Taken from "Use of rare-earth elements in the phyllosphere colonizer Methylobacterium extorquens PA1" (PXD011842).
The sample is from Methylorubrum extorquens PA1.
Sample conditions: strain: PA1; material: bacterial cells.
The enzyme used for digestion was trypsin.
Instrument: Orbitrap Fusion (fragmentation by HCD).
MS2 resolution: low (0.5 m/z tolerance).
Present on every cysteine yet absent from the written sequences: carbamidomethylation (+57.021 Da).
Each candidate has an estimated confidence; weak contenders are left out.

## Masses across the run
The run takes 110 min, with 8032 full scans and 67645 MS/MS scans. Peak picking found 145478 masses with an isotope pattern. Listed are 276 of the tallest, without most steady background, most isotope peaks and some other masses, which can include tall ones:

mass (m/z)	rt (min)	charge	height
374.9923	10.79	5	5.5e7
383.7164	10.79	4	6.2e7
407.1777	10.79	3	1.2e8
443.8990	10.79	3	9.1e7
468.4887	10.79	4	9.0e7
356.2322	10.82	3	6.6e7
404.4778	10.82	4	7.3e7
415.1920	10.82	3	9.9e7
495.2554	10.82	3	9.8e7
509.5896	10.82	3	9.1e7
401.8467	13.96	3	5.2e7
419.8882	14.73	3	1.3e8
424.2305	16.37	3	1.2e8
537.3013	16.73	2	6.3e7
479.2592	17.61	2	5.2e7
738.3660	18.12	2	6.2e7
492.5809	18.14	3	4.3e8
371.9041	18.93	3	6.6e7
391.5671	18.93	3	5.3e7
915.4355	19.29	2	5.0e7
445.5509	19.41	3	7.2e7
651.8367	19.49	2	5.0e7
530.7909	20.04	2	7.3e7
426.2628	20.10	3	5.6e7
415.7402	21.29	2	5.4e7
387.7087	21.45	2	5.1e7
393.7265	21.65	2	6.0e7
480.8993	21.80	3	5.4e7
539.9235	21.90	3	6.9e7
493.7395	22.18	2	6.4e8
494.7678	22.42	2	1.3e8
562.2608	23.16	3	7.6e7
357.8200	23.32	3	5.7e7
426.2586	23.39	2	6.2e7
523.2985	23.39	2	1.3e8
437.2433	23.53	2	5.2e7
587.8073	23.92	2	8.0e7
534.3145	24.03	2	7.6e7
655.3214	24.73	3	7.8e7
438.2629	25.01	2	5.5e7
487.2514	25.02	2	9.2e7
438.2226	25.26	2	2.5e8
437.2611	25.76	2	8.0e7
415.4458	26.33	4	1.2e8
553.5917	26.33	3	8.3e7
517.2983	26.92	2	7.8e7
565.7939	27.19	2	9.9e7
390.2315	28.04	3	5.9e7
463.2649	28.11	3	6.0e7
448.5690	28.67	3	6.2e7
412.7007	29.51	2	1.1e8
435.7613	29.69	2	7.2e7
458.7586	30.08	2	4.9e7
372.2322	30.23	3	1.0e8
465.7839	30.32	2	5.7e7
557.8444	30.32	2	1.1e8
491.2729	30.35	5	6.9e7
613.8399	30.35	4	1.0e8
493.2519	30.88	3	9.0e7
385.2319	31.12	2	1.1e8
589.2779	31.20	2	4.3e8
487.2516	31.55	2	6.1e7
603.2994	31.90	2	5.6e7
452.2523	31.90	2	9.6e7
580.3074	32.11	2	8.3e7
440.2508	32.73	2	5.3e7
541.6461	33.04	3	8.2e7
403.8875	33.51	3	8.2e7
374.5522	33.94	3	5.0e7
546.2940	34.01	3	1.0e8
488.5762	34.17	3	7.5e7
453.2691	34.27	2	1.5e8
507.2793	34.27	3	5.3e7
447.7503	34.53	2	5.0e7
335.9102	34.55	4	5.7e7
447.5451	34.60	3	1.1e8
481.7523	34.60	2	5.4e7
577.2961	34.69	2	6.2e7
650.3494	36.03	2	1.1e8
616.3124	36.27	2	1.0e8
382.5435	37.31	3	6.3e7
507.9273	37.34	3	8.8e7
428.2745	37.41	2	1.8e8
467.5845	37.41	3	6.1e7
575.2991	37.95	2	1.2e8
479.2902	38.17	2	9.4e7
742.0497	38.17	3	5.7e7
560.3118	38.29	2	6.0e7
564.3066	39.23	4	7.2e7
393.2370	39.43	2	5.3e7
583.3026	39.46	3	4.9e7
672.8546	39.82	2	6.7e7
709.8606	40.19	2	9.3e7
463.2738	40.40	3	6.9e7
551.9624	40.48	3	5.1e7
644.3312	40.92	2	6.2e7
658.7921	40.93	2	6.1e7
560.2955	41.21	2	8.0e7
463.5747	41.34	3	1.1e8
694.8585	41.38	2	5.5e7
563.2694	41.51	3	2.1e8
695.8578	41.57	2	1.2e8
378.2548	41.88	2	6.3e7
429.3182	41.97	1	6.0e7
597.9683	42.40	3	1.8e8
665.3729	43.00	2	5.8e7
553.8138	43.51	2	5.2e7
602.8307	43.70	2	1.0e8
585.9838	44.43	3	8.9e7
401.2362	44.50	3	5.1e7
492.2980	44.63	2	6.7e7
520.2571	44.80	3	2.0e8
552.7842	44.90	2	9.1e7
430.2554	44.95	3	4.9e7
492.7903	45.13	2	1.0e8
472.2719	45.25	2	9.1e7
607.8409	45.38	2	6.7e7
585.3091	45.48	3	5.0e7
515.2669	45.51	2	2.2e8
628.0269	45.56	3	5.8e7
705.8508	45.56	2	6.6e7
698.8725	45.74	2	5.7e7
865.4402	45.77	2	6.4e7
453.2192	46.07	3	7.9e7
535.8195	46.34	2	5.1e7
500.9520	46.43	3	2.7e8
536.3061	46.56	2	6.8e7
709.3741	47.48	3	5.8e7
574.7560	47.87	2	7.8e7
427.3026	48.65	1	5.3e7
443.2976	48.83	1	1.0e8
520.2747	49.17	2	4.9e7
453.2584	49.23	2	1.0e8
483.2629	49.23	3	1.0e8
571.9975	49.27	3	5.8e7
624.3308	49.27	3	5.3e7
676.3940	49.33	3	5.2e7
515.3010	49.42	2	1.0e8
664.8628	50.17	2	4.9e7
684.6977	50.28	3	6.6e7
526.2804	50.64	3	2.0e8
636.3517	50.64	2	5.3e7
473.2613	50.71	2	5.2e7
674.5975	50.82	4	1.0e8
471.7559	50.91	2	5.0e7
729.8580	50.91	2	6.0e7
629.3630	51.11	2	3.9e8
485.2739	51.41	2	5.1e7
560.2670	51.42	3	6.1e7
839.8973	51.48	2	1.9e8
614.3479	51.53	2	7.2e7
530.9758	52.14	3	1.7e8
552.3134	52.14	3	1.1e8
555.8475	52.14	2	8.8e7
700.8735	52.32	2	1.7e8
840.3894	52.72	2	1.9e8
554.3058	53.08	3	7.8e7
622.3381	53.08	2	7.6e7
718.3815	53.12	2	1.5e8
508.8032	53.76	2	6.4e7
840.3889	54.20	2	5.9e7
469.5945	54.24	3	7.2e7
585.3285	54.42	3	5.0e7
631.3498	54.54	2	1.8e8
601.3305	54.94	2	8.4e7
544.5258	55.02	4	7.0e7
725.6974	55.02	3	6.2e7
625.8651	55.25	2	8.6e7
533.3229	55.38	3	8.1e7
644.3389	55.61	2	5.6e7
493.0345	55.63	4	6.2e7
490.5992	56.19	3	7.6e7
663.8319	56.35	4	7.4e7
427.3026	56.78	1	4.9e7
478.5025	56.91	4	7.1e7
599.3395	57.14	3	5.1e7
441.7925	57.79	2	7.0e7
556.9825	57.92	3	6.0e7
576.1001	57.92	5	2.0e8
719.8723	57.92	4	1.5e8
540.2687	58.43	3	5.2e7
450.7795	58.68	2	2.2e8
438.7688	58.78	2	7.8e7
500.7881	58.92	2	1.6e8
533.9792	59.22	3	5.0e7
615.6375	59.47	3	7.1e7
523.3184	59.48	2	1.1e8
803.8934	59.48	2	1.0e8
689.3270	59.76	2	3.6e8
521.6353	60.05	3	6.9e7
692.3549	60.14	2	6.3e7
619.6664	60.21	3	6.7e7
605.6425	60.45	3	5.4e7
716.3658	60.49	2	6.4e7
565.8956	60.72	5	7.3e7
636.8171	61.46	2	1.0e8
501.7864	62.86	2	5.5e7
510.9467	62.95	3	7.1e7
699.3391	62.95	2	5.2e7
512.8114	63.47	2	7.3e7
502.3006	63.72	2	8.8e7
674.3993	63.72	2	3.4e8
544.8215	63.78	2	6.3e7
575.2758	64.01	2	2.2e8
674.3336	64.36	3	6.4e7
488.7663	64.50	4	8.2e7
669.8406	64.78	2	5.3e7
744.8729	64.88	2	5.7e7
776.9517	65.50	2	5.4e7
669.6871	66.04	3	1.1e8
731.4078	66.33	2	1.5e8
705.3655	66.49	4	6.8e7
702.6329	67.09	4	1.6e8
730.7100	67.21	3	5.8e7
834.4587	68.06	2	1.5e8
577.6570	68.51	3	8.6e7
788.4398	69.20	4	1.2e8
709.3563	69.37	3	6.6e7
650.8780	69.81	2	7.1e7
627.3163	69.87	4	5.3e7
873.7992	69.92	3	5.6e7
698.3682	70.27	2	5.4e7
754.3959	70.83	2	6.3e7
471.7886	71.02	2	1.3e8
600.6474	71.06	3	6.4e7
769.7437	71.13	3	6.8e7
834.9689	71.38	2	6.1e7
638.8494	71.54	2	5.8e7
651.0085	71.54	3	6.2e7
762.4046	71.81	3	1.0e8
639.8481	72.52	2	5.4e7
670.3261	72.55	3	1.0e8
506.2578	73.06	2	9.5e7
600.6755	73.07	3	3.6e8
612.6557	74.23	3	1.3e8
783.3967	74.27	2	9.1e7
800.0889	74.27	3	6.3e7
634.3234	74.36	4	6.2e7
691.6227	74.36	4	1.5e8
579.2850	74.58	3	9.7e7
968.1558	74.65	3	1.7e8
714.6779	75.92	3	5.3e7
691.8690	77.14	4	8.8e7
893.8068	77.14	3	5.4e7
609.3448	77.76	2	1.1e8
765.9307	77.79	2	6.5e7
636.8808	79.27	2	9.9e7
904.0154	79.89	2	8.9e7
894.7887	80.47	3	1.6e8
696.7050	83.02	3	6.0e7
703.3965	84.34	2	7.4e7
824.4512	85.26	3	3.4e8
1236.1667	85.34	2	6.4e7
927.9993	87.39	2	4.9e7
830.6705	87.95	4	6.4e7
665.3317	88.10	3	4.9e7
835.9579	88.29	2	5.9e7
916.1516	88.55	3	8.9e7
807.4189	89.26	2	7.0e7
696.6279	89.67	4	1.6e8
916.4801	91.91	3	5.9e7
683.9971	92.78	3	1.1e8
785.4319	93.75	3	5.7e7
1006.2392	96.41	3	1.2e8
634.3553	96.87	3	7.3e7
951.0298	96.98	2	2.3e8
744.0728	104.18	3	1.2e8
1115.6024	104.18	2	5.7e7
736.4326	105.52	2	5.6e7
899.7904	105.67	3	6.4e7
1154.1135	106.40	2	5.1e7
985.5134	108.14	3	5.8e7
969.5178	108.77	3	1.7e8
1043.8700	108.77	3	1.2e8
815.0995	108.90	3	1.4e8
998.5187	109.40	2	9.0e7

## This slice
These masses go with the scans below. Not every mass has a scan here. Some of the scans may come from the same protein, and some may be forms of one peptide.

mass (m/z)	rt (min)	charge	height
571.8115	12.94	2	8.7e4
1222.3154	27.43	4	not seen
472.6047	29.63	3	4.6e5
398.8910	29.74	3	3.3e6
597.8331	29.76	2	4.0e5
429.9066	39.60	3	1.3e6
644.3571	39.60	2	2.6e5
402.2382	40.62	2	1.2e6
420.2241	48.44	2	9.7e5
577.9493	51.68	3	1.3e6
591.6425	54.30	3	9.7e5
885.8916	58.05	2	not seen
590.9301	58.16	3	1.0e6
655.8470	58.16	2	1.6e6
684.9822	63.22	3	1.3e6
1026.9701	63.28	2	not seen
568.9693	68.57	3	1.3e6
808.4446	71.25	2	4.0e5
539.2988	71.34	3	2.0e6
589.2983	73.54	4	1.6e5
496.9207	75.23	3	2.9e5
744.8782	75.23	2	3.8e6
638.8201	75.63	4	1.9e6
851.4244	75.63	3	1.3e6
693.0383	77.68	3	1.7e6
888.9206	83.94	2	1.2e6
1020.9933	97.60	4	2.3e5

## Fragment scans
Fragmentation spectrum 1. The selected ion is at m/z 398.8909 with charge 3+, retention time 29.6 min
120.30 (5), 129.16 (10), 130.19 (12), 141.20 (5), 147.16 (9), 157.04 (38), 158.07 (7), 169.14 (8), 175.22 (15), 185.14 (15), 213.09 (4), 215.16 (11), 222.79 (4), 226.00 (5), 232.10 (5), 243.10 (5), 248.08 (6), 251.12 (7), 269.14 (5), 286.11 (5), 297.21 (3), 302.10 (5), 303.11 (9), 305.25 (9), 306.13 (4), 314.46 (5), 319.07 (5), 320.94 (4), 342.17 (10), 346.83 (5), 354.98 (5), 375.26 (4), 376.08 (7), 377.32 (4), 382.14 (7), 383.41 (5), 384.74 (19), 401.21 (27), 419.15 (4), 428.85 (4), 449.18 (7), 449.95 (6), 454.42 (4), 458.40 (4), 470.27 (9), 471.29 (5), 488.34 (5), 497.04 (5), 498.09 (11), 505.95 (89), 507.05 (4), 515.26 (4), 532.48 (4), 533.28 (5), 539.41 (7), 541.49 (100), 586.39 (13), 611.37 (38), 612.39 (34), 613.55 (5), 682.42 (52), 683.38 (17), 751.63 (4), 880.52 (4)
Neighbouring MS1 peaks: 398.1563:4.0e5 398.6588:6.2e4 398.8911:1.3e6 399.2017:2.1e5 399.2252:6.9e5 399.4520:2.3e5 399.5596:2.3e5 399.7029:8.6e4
Ions assigned: 175.22 y1, 232.10 y2, 303.11 y3, 515.26 y5, 384.74 y7++, 505.95 y9++, 541.49 y10++, 185.14 b2, 215.16 y2-NH3, 157.04 a2 or y1-H2O
Hits:
* IALERPDPAGR, 0.99
Source protein: Uncharacterized protein (BK022_21055, A0A1S1P1L5, Methylorubrum extorquens)

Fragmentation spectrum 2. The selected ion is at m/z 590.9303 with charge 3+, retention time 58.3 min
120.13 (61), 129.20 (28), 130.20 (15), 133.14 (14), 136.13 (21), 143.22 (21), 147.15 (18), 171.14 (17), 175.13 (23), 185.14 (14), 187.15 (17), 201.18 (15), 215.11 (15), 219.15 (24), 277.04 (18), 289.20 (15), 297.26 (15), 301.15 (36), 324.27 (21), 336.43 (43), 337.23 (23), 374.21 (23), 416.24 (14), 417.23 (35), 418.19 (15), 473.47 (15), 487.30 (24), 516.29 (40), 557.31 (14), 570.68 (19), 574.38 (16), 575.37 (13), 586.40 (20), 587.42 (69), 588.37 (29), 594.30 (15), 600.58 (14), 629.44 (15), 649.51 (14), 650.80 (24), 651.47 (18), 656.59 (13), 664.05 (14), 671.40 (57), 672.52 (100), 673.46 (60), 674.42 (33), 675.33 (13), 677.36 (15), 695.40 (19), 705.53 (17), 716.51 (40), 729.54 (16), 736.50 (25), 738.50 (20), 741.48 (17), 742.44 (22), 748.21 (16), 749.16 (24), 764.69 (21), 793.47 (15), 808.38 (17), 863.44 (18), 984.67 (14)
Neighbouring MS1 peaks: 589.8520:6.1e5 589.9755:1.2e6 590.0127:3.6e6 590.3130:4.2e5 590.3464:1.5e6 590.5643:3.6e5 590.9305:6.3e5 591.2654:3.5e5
Ions assigned: 175.13 y1, 289.20 y2, 417.23 y3, 516.29 y4, 587.42 y5, 716.51 y6, 863.44 y7, 705.53 y12++, 219.15 a2, 120.13 immonium F, 588.37 y5 iso1
Hits:
* VFDGEEACFEAVQNR, 0.99
Source protein: Dihydroxy-acid dehydratase (ilvD, A0A1P8QVI2, Methylorubrum extorquens)

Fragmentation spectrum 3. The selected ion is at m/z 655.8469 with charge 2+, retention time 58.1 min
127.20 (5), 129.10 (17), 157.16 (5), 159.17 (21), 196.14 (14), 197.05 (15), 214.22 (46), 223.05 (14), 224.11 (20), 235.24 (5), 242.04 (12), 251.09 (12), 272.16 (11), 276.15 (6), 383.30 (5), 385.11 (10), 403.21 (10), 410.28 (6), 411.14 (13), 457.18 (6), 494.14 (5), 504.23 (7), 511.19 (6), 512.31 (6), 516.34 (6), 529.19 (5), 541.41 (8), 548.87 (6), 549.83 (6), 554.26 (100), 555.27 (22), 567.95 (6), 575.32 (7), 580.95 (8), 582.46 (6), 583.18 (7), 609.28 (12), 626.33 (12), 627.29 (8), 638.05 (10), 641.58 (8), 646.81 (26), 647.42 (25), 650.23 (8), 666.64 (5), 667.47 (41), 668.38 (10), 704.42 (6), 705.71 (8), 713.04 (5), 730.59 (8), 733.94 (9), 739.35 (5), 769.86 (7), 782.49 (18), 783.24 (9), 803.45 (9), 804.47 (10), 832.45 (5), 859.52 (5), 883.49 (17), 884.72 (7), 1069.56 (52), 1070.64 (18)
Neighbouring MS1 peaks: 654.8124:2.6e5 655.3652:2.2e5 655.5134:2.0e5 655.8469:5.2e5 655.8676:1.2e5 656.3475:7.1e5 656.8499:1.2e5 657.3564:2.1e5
Ions assigned: 272.16 y2, 457.18 y4, 554.26 y5, 667.47 y6, 782.49 y7, 883.49 y8, 1069.56 y9, 242.04 b2, 529.19 b4, 157.16 y1-H2O, 224.11 b2-H2O, 410.28 b3-H2O, 411.14 b3-NH3, 511.19 b4-H2O, 512.31 b4-NH3, 626.33 b5-H2O, 739.35 b6-H2O, 214.22 a2, 646.81 precursor-H2O++, 159.17 immonium W, 555.27 y5 iso1, 668.38 y6 iso1, 1070.64 y9 iso1
Hits:
* QIWTDIPGQPR, 0.99
Source protein: MxaK protein (KEC54_23230, A0AAX3WD37, Methylorubrum extorquens)

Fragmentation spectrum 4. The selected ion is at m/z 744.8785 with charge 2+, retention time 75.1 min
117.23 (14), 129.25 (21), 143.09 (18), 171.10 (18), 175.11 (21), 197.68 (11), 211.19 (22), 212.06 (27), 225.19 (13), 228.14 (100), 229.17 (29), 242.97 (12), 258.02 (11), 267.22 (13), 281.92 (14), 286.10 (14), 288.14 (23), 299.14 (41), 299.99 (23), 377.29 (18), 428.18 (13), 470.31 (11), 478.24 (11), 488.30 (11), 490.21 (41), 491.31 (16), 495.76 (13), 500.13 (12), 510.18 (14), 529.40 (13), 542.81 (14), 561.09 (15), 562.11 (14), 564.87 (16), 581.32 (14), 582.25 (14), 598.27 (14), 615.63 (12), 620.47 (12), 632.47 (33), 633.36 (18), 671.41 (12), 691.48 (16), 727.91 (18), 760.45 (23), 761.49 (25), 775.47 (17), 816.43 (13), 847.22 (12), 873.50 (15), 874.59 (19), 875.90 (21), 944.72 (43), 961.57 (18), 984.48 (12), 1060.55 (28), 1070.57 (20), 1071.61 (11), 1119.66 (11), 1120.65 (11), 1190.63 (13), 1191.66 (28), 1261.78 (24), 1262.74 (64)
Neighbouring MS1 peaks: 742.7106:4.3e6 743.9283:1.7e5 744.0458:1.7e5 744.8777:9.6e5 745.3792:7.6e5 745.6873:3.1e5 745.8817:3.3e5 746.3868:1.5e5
Ions assigned: 175.11 y1, 377.29 y3, 490.21 y4, 561.09 y5, 632.47 y6, 760.45 y7, 873.50 y8, 944.72 y9, 1190.63 y11, 1261.78 y12, 228.14 b2, 299.14 b3, 211.19 b2-NH3, 598.27 b6-H2O, 491.31 y4 iso1, 633.36 y6 iso1
Hits:
* VQAMDALQAALSDR, 0.99
Source protein: Uncharacterized protein (BK022_21055, A0A1S1P1L5, Methylorubrum extorquens)

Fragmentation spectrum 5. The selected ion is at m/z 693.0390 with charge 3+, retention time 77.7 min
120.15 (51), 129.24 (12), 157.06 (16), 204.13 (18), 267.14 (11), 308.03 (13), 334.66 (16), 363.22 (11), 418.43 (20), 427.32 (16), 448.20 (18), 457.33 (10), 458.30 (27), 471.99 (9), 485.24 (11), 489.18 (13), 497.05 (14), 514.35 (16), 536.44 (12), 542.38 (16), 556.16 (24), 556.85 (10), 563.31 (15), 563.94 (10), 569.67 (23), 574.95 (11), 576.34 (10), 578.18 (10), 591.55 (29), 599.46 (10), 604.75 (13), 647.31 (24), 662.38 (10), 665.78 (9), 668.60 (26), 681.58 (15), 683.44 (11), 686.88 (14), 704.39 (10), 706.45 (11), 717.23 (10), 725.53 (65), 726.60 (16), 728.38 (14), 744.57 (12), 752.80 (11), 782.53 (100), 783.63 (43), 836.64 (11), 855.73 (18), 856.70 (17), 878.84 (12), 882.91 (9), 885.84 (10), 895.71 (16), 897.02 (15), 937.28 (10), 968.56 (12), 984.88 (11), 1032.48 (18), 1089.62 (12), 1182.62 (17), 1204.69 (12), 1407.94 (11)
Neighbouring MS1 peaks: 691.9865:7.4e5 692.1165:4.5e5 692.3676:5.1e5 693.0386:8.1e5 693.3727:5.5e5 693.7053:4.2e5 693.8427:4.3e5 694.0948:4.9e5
Ions assigned: 458.30 y4, 668.60 y6, 725.53 y7, 782.53 y8, 937.28 y19++, 1182.62 b12, 574.95 y12-H2O++, 895.71 y9 or b19++, 120.15 immonium F, 726.60 y7 iso1, 783.63 y8 iso1
Hits:
* GFCVGHVGPEAAIGGPIGLLR, 0.90
Source protein: Dihydroxy-acid dehydratase (ilvD, A0A1P8QVI2, Methylorubrum extorquens)

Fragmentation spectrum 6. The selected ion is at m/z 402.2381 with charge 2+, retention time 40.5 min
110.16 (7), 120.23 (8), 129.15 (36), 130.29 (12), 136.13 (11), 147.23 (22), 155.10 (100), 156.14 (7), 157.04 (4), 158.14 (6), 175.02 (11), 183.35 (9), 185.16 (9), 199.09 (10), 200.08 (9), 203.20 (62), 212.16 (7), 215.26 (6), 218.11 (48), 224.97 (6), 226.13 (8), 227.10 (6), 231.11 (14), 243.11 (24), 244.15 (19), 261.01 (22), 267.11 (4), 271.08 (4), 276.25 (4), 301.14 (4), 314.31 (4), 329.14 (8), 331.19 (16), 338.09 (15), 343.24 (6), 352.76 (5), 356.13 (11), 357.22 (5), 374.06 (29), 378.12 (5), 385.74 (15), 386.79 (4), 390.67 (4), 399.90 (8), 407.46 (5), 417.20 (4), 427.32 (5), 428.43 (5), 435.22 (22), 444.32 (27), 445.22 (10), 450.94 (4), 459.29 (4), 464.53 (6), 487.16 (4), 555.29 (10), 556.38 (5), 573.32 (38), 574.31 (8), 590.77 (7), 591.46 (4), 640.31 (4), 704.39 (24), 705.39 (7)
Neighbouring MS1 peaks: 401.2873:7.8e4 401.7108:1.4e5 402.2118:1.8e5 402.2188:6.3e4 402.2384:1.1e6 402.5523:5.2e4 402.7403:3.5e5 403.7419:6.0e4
Ions assigned: 147.23 y1, 218.11 y2, 331.19 y3, 444.32 y4, 573.32 y5, 704.39 y6, 231.11 b2, 129.15 y1-H2O, 427.32 y4-NH3, 203.20 a2, 445.22 y4 iso1, 574.31 y5 iso1, 705.39 y6 iso1
Hits:
* VMELIAK, 0.98
Source protein: Dihydroxy-acid dehydratase (ilvD, A0A1P8QVI2, Methylorubrum extorquens)

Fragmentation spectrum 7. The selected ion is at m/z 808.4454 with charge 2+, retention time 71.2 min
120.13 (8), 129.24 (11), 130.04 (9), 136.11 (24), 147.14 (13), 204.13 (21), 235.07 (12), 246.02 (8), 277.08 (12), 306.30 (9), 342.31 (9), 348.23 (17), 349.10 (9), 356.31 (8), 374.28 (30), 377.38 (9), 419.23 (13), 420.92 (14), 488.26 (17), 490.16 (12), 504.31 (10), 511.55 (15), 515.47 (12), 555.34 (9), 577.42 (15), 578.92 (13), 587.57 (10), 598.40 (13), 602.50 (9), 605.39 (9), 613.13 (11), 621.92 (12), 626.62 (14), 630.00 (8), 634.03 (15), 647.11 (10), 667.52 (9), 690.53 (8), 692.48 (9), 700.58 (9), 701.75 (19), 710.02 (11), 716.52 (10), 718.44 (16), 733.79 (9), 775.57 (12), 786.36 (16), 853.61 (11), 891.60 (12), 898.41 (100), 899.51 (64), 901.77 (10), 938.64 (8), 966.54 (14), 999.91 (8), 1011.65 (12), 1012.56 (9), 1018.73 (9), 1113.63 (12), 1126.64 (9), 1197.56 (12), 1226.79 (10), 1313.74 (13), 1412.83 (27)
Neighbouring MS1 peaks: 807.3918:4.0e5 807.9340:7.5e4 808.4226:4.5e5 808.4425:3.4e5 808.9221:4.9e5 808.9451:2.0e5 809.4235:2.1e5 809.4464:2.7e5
Ions assigned: 147.14 y1, 204.13 y2, 374.28 y4, 853.61 b8, 966.54 b9, 1113.63 b10, 1313.74 b12, 1412.83 b13, 356.31 y4-H2O, 120.13 immonium F
Hits:
* GRPVTVQDLFEAVGK, 0.99
Source protein: Dihydroxy-acid dehydratase (ilvD, A0A1P8QVI2, Methylorubrum extorquens)

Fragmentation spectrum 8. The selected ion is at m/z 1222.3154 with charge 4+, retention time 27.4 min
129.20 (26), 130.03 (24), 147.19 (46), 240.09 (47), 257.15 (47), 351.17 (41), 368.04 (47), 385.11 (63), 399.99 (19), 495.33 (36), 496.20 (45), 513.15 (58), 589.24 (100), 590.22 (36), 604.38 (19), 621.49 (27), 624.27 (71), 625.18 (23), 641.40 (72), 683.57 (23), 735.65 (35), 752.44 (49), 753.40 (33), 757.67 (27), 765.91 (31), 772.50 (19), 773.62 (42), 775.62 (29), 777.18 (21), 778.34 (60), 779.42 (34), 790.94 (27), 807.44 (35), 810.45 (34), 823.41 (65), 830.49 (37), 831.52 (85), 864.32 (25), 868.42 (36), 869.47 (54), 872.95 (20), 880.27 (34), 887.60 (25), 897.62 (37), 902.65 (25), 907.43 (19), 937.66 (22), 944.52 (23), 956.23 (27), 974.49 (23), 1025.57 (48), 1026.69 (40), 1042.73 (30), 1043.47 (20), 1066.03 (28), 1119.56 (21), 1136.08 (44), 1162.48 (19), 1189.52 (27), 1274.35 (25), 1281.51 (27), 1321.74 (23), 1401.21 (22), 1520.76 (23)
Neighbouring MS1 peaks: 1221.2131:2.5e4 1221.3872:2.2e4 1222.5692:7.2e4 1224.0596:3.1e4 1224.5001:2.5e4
Ions assigned: nothing assigned
Hits: unidentified

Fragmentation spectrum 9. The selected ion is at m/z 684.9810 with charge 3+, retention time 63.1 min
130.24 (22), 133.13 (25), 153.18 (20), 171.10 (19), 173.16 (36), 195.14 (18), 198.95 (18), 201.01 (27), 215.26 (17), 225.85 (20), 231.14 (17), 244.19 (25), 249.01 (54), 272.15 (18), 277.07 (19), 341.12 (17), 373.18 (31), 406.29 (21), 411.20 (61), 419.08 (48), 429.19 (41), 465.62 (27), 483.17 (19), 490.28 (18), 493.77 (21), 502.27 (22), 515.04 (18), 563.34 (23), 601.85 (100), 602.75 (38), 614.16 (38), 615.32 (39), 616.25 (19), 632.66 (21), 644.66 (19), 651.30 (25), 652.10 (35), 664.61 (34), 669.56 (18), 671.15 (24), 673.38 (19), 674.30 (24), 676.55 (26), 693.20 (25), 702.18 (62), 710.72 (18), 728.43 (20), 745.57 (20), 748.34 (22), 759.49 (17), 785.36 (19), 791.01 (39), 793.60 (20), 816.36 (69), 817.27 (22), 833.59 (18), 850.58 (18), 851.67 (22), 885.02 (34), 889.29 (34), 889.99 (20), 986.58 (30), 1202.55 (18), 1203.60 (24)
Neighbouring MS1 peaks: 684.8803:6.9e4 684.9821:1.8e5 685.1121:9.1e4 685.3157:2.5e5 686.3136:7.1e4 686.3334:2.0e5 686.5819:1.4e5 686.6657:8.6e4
Ions assigned: 614.16 y6, 745.57 y7, 373.18 y7++, 816.36 y8, 465.62 y9++, 986.58 y10, 493.77 y10++, 1202.55 y12, 601.85 y12++, 702.18 y14++, 889.29 y17++, 277.07 b2, 419.08 b3-H2O, 249.01 a2, 651.30 b5 or y13++, 817.27 y8 iso1
Hits:
* EFCTITVTDGIAMGHGGMR, 0.99
Source protein: Dihydroxy-acid dehydratase (ilvD, A0A1P8QVI2, Methylorubrum extorquens)

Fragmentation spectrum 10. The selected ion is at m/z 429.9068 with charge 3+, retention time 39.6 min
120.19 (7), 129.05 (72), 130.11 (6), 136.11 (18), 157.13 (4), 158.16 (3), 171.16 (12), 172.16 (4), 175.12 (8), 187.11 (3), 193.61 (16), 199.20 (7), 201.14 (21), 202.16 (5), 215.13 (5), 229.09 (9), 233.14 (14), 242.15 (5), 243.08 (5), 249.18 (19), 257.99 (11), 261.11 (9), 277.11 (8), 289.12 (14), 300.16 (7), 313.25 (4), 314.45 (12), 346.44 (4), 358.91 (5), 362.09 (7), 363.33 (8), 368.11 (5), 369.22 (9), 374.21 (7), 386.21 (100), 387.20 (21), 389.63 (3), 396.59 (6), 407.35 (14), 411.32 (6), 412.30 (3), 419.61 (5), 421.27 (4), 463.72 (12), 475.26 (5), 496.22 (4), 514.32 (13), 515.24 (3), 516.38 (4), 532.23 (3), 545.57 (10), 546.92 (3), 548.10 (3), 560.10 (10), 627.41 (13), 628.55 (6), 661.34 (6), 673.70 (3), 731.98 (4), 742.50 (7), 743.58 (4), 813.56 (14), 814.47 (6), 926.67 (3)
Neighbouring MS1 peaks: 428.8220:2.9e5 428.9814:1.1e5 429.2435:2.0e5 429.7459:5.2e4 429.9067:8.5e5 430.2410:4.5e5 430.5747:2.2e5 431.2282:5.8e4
Ions assigned: 175.12 y1, 289.12 y3, 386.21 y4, 193.61 y4++, 514.32 y5, 257.99 y5++, 627.41 y6, 314.45 y6++, 742.50 y7, 813.56 y8, 407.35 y8++, 926.67 y9, 463.72 y9++, 545.57 y10++, 199.20 b2, 362.09 b3, 475.26 b4, 661.34 b6, 157.13 y1-H2O, 215.13 y2-NH3, 369.22 y4-NH3, 171.16 a2, 136.11 immonium Y, 387.20 y4 iso1, 515.24 y5 iso1, 628.55 y6 iso1, 814.47 y8 iso1
Hits:
* TPYIADLKPGGR, 0.99
Source protein: Dihydroxy-acid dehydratase (ilvD, A0A1P8QVI2, Methylorubrum extorquens)

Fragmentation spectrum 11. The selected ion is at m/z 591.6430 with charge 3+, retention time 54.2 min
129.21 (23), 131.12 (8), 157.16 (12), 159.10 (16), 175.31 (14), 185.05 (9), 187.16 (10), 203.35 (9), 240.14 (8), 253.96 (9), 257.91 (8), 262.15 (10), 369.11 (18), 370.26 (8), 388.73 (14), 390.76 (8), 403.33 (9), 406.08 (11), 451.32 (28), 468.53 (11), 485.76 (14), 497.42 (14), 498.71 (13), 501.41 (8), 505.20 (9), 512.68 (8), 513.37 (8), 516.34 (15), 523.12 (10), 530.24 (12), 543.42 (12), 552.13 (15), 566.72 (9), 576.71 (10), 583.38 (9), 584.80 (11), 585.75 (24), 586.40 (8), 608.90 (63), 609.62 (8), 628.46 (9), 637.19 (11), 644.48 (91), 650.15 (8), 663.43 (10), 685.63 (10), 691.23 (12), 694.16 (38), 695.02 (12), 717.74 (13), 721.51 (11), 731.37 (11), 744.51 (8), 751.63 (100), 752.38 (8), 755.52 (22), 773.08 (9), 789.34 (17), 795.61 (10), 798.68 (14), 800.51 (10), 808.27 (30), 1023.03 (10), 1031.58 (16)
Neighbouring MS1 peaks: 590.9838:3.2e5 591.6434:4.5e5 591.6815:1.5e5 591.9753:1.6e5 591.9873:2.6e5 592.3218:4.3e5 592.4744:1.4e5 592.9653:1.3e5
Ions assigned: 175.31 y1, 530.24 y4, 451.32 y7++, 608.90 y10++, 644.48 y11++, 694.16 y12++, 751.63 y13++, 808.27 y14++, 159.10 b2, 131.12 a2, 501.41 b10++ or y13+++, 585.75 precursor-H2O+++
Hits:
* GTLDVALSDEELAQRR, 0.99
Source protein: Dihydroxy-acid dehydratase (ilvD, A0A1P8QVI2, Methylorubrum extorquens)

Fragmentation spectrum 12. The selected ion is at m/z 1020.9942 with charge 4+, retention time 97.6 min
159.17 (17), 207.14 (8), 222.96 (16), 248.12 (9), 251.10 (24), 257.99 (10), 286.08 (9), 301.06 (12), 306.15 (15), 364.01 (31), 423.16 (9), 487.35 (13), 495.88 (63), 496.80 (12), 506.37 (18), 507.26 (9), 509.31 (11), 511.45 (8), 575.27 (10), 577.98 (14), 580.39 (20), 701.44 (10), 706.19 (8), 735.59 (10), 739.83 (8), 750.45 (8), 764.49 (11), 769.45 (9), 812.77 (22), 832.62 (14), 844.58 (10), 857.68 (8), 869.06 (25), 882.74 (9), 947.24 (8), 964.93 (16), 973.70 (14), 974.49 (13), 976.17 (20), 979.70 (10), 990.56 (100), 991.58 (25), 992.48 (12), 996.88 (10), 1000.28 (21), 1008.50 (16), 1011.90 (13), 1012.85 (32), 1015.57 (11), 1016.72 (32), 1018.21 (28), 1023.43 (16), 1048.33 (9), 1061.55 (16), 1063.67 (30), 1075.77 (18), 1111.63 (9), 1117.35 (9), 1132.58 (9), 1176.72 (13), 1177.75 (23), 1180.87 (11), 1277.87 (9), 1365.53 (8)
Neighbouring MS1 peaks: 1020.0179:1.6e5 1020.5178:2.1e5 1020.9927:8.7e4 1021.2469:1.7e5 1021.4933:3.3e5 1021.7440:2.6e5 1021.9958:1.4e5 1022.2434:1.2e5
Ions assigned: 306.15 y2, 506.37 y4, 990.56 y8, 495.88 y8++, 1061.55 y9, 1132.58 y10, 1277.87 y34+++, 251.10 b2, 364.01 b3, 1000.28 b9, 869.06 b15++, 1023.43 b18++, 1180.87 b22++, 509.31 b4-H2O, 1016.72 precursor-H2O++++, 159.17 immonium W, 991.58 y8 iso1
Hits:
* SYLYAMGLTTEQIHQPLVGVASCWNEAAPCNISLMR, 0.90
Source protein: Dihydroxy-acid dehydratase (ilvD, A0A1P8QVI2, Methylorubrum extorquens)

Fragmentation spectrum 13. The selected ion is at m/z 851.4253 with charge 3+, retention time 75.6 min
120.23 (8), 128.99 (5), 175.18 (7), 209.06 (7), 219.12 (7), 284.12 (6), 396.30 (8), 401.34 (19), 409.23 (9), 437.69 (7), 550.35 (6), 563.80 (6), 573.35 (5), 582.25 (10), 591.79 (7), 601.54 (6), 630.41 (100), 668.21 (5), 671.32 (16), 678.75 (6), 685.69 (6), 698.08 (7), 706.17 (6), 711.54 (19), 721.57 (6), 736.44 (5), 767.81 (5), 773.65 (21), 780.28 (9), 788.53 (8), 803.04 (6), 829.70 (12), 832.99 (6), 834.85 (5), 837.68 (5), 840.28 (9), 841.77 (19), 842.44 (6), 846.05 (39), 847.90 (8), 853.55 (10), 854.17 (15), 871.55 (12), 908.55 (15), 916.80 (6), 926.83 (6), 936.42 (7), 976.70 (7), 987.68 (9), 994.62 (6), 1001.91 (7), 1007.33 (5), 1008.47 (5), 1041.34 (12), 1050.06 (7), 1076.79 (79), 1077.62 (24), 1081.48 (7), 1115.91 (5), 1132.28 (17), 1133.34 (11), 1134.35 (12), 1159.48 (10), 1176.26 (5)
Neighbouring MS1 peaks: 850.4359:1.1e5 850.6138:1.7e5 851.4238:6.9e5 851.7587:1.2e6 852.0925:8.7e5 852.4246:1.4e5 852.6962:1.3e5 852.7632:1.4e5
Ions assigned: 175.18 y1, 401.34 y3, 573.35 y5, 871.55 y8, 773.65 y13++, 1001.91 y17++, 1132.28 y19++, 219.12 b2, 550.35 b5, 1007.33 b9, 582.25 b10++, 711.54 b12++, 841.77 b14++, 1076.79 b19++, 853.55 y8-H2O, 409.23 a4, 630.41 y16+++ or y11++, 120.23 immonium F
Hits:
* FAAFIDRADREEMEAVQGDLLR, 0.99
Source protein: Uncharacterized protein (BK022_21055, A0A1S1P1L5, Methylorubrum extorquens)

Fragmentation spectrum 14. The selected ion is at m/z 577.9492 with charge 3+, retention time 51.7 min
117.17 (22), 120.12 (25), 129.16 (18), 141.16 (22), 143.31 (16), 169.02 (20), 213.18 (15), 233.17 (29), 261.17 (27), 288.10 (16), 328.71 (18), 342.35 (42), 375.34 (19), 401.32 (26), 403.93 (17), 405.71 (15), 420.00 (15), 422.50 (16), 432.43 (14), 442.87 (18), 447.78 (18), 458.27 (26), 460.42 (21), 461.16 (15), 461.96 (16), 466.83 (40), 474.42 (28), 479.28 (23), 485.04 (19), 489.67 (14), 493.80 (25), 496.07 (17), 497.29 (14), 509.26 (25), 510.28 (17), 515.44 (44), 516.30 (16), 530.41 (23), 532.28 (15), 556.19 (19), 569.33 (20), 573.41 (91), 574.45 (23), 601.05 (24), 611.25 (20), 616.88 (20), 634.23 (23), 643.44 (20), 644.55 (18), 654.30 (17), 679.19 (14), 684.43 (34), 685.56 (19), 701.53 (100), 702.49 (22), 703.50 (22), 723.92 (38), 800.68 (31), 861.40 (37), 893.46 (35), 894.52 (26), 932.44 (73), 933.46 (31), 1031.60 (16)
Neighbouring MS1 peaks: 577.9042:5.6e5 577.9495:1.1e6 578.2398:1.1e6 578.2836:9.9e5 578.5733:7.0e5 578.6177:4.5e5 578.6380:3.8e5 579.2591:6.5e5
Ions assigned: 401.32 y3, 573.41 y5, 701.53 y6, 800.68 y7, 861.40 b7, 932.44 b8, 466.83 b8++, 1031.60 b9, 684.43 y6-NH3, 574.45 y5 iso1, 685.56 y6-NH3 iso1, 702.49 y6 iso1, 933.46 b8 iso1
Hits:
* ADREEMEAVQGDLLR, 0.99
Source protein: Uncharacterized protein (BK022_21055, A0A1S1P1L5, Methylorubrum extorquens)

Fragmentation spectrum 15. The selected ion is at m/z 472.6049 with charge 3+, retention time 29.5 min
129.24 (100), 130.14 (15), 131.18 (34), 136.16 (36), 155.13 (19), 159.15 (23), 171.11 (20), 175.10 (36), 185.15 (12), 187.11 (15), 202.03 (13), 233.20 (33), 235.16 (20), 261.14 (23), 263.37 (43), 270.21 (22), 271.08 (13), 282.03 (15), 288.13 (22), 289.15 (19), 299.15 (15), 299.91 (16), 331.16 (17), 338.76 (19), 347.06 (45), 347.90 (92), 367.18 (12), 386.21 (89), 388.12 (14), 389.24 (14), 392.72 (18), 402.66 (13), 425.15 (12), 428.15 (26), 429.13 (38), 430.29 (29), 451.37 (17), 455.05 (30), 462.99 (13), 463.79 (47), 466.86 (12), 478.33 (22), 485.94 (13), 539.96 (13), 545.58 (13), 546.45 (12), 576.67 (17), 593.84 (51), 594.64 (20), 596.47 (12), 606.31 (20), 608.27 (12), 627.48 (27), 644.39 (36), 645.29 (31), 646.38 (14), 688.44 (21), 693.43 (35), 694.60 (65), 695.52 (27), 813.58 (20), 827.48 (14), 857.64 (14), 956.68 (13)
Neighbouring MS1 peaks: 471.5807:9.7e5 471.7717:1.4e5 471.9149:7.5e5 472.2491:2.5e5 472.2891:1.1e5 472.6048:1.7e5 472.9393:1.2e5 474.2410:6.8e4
Compared with scan 10, the neutral mass is about 128.09 Da heavier. Recurring here: that scan's y1, y4, y6, y8, y9++ and y10++.
Ions assigned: 175.10 y1, 386.21 y4, 627.48 y6, 813.58 y8, 463.79 y9++, 545.58 y10++, 593.84 y11++, 644.39 y12++, 299.15 a3, 466.86 precursor-H2O+++, 136.16 immonium Y
Hits:
* KTPYIADLKPGGR, 0.99
Source protein: Dihydroxy-acid dehydratase (ilvD, A0A1P8QVI2, Methylorubrum extorquens)

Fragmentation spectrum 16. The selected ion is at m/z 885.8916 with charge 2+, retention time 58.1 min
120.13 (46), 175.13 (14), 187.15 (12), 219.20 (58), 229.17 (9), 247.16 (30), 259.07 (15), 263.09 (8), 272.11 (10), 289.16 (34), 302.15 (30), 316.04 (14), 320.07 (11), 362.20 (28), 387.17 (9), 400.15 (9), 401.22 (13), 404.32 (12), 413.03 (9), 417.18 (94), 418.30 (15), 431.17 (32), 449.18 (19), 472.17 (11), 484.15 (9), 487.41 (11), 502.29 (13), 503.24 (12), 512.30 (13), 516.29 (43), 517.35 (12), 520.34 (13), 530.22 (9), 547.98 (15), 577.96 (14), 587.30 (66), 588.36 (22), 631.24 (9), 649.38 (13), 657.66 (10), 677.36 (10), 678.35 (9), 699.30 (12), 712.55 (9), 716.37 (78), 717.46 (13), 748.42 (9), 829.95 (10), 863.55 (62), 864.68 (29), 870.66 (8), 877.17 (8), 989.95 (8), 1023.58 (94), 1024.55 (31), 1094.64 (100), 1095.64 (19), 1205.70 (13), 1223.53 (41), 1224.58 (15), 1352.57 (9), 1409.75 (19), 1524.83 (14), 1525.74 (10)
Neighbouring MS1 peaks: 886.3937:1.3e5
The same neutral mass as scan 2, in a different charge state and at about the same time. Recurring here: scan 2's y1, y2, y3, y4, y5, y6 and y7.
Ions assigned: 175.13 y1, 289.16 y2, 417.18 y3, 516.29 y4, 587.30 y5, 716.37 y6, 863.55 y7, 1023.58 y8, 512.30 y8++, 1094.64 y9, 547.98 y9++, 1223.53 y10, 1352.57 y11, 1409.75 y12, 247.16 b2, 362.20 b3, 677.36 b6, 748.42 b7, 272.11 y2-NH3, 400.15 y3-NH3, 699.30 y6-NH3, 229.17 b2-H2O, 401.22 b4-H2O, 530.22 b5-H2O, 219.20 a2, 520.34 a5, 649.38 a6, 877.17 precursor-H2O++, 120.13 immonium F, 418.30 y3 iso1, 517.35 y4 iso1, 588.36 y5 iso1, 717.46 y6 iso1, 864.68 y7 iso1, 1024.55 y8 iso1, 1095.64 y9 iso1, 1224.58 y10 iso1
Hits:
* VFDGEEACFEAVQNR, 0.99
Source protein: Dihydroxy-acid dehydratase (ilvD, A0A1P8QVI2, Methylorubrum extorquens)

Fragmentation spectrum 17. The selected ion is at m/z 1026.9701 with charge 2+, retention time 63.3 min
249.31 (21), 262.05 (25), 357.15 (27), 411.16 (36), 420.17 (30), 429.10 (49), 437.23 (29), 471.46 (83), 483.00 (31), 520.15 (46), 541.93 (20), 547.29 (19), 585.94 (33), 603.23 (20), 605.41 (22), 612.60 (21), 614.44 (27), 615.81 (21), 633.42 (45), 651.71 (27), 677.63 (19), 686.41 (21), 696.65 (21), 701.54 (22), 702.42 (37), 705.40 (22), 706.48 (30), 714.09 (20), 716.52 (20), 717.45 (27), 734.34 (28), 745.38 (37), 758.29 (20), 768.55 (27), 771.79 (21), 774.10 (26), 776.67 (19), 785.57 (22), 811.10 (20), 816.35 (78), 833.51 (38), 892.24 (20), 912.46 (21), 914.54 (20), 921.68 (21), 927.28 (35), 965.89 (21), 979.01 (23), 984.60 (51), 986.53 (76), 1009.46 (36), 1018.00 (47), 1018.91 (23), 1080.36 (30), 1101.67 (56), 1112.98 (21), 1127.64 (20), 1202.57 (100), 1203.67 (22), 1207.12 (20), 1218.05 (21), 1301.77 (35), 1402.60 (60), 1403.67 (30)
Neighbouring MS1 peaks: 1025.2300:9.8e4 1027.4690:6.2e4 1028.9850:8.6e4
The same neutral mass as scan 9, at another charge and at about the same time. Recurring here: that scan's y6, y7, y8, y10 and y12.
Ions assigned: 420.17 y4, 614.44 y6, 745.38 y7, 816.35 y8, 986.53 y10, 1101.67 y11, 1202.57 y12, 1301.77 y13, 1402.60 y14, 437.23 b3, 912.46 y9-NH3, 520.15 b4-H2O, 633.42 b5-H2O, 734.34 b6-H2O, 833.51 b7-H2O, 249.31 a2, 1018.00 precursor-H2O++, 1203.67 y12 iso1, 1403.67 y14 iso1
Hits:
* EFCTITVTDGIAMGHGGMR, 0.99
Source protein: Dihydroxy-acid dehydratase (ilvD, A0A1P8QVI2, Methylorubrum extorquens)

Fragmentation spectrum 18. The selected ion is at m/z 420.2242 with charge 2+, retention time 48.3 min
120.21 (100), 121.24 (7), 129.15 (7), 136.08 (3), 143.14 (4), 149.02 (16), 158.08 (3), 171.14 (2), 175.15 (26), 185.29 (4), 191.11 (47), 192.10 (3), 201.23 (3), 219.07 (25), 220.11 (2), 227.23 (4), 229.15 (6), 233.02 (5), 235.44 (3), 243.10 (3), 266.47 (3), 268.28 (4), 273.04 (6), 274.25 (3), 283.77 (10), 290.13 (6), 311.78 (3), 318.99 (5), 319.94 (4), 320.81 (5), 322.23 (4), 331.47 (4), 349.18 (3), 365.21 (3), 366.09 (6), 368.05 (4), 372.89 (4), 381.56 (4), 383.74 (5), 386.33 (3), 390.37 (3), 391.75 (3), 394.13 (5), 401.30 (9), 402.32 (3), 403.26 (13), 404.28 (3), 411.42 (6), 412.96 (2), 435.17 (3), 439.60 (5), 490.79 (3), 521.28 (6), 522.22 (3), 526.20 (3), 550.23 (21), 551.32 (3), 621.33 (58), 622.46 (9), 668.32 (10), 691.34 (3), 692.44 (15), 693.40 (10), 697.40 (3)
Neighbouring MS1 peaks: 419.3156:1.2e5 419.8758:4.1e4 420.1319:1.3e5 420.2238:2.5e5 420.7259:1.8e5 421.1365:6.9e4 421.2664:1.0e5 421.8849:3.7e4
Ions assigned: 175.15 y1, 403.26 y3, 621.33 y5, 692.44 y6, 219.07 b2, 158.08 y1-NH3, 191.11 a2, 550.23 y4 or b5, 404.28 y3 iso1, 622.46 y5 iso1
Hits:
* FAAFIDR, 0.99
Source protein: Uncharacterized protein (BK022_21055, A0A1S1P1L5, Methylorubrum extorquens)

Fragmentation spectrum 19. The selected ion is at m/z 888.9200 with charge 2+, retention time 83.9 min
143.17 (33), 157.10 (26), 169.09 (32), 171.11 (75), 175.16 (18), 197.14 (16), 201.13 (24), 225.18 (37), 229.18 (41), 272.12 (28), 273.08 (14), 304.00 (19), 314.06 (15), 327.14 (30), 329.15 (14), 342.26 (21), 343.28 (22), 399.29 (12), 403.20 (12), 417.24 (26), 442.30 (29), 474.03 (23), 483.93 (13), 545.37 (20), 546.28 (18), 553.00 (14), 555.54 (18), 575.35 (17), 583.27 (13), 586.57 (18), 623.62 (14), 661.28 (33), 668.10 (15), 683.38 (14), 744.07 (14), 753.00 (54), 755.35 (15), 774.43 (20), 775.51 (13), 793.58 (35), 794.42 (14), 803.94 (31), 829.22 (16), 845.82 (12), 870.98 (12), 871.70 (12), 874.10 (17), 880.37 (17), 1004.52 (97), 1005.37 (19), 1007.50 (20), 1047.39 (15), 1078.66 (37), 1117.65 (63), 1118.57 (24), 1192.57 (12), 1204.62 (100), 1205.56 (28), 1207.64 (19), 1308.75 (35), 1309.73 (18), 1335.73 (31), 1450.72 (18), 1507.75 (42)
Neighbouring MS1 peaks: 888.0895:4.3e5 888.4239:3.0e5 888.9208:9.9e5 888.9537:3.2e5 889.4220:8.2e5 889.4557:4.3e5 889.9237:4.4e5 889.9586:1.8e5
Ions assigned: 175.16 y1, 304.00 y2, 417.24 y3, 661.28 y5, 774.43 y6, 1004.52 y8, 1117.65 y9, 1204.62 y10, 1335.73 y11, 1450.72 y12, 1507.75 y13, 803.94 y14++, 171.11 b2, 327.14 b4, 442.30 b5, 157.10 y1-H2O, 399.29 y3-H2O, 755.35 b8-H2O, 143.17 a2, 545.37 a6, 775.51 y6 iso1, 1005.37 y8 iso1, 1118.57 y9 iso1, 1205.56 y10 iso1
Hits:
* VAVGDMSLDDLDELER, 0.99
Source protein: Dihydroxy-acid dehydratase (ilvD, A0A1P8QVI2, Methylorubrum extorquens)

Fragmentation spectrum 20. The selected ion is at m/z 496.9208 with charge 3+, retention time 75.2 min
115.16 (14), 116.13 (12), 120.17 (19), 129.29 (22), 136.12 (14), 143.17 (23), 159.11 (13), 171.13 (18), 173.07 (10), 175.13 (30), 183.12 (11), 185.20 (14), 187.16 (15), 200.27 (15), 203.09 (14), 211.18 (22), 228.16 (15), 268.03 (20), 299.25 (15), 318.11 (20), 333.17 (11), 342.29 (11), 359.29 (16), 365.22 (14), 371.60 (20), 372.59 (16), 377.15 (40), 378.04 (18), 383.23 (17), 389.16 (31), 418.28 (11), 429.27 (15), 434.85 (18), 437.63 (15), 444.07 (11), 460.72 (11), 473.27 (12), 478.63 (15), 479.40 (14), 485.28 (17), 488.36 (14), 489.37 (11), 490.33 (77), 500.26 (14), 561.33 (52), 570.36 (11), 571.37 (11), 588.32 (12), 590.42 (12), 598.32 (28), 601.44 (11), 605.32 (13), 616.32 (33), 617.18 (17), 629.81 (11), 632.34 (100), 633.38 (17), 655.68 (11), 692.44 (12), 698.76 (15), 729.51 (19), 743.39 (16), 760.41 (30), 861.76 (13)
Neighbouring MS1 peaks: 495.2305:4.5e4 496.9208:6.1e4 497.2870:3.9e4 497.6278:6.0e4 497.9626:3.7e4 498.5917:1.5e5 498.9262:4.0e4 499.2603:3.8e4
Same neutral mass as scan 4, at another charge and at about the same time. Recurring here: scan 4's b2, b3, y1, y3, y4, y5, y6 and y7.
Ions assigned: 175.13 y1, 377.15 y3, 490.33 y4, 561.33 y5, 632.34 y6, 760.41 y7, 228.16 b2, 299.25 b3, 616.32 b6, 365.22 b7++, 429.27 b8++, 500.26 b10++, 598.32 b6-H2O, 588.32 a6, 617.18 b6 iso1, 633.38 y6 iso1
Hits:
* VQAMDALQAALSDR, 0.99
Source protein: Uncharacterized protein (BK022_21055, A0A1S1P1L5, Methylorubrum extorquens)

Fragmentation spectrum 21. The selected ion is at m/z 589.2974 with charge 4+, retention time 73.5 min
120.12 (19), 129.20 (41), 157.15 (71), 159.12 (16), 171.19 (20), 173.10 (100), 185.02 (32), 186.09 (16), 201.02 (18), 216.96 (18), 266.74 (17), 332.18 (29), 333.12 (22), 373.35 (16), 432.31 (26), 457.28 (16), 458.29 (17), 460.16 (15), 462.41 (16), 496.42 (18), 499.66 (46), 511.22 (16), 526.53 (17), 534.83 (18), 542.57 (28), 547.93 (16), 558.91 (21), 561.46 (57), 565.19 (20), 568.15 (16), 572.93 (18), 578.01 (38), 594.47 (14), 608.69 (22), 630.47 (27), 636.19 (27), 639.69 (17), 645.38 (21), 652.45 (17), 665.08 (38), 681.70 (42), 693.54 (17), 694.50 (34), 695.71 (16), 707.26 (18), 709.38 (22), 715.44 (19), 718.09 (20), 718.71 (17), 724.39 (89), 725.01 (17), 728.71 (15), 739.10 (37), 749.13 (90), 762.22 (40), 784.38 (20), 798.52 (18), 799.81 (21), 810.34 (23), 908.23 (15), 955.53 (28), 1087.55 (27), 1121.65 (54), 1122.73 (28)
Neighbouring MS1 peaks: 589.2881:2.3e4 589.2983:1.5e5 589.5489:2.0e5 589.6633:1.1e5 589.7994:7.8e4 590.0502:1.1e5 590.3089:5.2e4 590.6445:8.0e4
Ions assigned: 432.31 y4, 216.96 y4++, 694.50 y6, 955.53 y8, 542.57 y9++, 578.01 y10++, 728.71 y12++, 908.23 y15++, 681.70 y17+++, 724.39 y18+++, 185.02 b2, 157.15 a2 or y1-H2O, 120.12 immonium F, 159.12 immonium W
Hits:
* ALQARPDFWDAKFNFDVASR, 0.85
Source protein: MxaK protein (KEC54_23230, A0AAX3WD37, Methylorubrum extorquens)

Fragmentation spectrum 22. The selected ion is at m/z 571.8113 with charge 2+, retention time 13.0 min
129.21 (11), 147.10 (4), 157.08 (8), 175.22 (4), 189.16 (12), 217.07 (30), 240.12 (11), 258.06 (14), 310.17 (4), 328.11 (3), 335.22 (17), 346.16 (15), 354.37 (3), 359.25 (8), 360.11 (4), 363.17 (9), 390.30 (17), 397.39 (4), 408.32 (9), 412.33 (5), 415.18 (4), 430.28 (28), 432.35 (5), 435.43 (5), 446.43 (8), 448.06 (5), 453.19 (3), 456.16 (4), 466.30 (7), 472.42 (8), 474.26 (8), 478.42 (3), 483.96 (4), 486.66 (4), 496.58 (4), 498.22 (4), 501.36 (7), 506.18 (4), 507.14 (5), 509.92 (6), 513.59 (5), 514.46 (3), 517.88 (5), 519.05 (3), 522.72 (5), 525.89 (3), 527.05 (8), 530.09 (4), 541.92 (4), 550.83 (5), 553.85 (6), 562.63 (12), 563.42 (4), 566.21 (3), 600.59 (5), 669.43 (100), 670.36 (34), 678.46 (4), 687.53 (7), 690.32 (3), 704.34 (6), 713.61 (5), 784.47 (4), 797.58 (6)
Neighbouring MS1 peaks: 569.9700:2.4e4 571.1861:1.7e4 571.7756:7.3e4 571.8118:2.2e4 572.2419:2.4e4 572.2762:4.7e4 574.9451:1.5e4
Ions assigned: 175.22 y1, 359.25 y3, 472.42 y4, 600.59 y5, 687.53 y6, 408.32 y7++, 328.11 b3, 456.16 b4, 784.47 b7, 797.58 y7-H2O, 310.17 b3-H2O
Hits:
* (-17.03)-QTDKSKLPSR, 0.55
Source protein: Dihydroxy-acid dehydratase (ilvD, A0A1P8QVI2, Methylorubrum extorquens), if the peptide is right

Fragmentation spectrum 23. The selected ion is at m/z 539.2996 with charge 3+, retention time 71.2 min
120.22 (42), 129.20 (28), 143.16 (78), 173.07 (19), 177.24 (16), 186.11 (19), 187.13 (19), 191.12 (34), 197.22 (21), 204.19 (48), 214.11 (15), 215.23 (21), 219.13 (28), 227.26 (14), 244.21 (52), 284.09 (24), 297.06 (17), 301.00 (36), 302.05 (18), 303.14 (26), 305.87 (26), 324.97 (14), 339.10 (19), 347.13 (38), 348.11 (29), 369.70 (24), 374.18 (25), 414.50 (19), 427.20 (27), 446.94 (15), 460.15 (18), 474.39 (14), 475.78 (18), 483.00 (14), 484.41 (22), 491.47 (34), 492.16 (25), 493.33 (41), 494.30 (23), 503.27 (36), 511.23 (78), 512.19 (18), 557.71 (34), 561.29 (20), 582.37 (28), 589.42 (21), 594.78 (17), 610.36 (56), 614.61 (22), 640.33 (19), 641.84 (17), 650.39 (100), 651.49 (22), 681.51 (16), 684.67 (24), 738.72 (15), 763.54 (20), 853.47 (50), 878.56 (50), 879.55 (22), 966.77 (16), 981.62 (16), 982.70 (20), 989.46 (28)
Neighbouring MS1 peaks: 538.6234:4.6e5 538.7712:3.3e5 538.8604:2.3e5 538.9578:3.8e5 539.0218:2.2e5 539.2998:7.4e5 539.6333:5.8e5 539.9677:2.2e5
The same neutral mass as scan 7, at another charge and at about the same time. Shared peaks include scan 7's b8, y2 and y4.
Ions assigned: 204.19 y2, 303.14 y3, 374.18 y4, 503.27 y5, 650.39 y6, 763.54 y7, 878.56 y8, 214.11 b2, 511.23 b5, 610.36 b6, 305.87 b6++, 369.70 b7++, 853.47 b8, 427.20 b8++, 557.71 b10++, 187.13 y2-NH3, 989.46 y9-NH3, 493.33 b5-H2O, 582.37 a6, 186.11 a2 or y2-H2O, 120.22 immonium F, 512.19 b5 iso1, 651.49 y6 iso1, 879.55 y8 iso1
Hits:
* GRPVTVQDLFEAVGK, 0.99
Source protein: Dihydroxy-acid dehydratase (ilvD, A0A1P8QVI2, Methylorubrum extorquens)

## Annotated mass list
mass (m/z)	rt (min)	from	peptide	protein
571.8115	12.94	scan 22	(-17.03)-QTDKSKLPSR (uncertain)	ilvD, if the peptide is right
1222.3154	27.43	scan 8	unlabelled	-
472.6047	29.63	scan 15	KTPYIADLKPGGR	ilvD
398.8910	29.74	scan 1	IALERPDPAGR	Uncharacterized protein (A0A1S1P1L5)
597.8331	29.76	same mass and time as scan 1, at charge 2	IALERPDPAGR	Uncharacterized protein (A0A1S1P1L5)
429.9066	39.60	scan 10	TPYIADLKPGGR	ilvD
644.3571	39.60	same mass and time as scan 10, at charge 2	TPYIADLKPGGR	ilvD
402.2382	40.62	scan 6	VMELIAK	ilvD
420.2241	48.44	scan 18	FAAFIDR	Uncharacterized protein (A0A1S1P1L5)
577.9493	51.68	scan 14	ADREEMEAVQGDLLR	Uncharacterized protein (A0A1S1P1L5)
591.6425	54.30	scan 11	GTLDVALSDEELAQRR	ilvD
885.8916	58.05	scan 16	VFDGEEACFEAVQNR	ilvD
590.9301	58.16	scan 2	VFDGEEACFEAVQNR	ilvD
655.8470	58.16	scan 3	QIWTDIPGQPR	MxaK protein (A0AAX3WD37)
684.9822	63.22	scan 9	EFCTITVTDGIAMGHGGMR	ilvD
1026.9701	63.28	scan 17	EFCTITVTDGIAMGHGGMR	ilvD
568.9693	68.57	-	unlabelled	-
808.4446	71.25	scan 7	GRPVTVQDLFEAVGK	ilvD
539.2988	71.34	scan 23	GRPVTVQDLFEAVGK	ilvD
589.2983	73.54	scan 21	ALQARPDFWDAKFNFDVASR	MxaK protein (A0AAX3WD37)
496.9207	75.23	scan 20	VQAMDALQAALSDR	Uncharacterized protein (A0A1S1P1L5)
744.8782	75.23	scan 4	VQAMDALQAALSDR	Uncharacterized protein (A0A1S1P1L5)
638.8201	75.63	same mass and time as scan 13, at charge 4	FAAFIDRADREEMEAVQGDLLR	Uncharacterized protein (A0A1S1P1L5)
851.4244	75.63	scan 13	FAAFIDRADREEMEAVQGDLLR	Uncharacterized protein (A0A1S1P1L5)
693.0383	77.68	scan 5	GFCVGHVGPEAAIGGPIGLLR	ilvD
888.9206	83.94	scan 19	VAVGDMSLDDLDELER	ilvD
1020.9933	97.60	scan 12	SYLYAMGLTTEQIHQPLVGVASCWNEAAPCNISLMR	ilvD

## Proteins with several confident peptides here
- Scans 1, 4, 13, 14, 18 and 20: 5 peptides of Uncharacterized protein (BK022_21055, A0A1S1P1L5, Methylorubrum extorquens). These scans cover residues 11-57 of its 93 residues.
- Scans 2, 5, 6, 7, 9, 10, 11, 12, 15, 16, 17, 19 and 23: 10 peptides of Dihydroxy-acid dehydratase (ilvD, A0A1P8QVI2, Methylorubrum extorquens). These scans cover residues 27-62, 80-98, 162-192, 245-251, 306-318, 416-430, 484-504 and 516-531 of its 576 residues. Scan 22 may belong here too.
- Scans 3 and 21: 2 peptides of MxaK protein (KEC54_23230, A0AAX3WD37, Methylorubrum extorquens). These scans cover residues 154-173 and 195-205 of its 208 residues.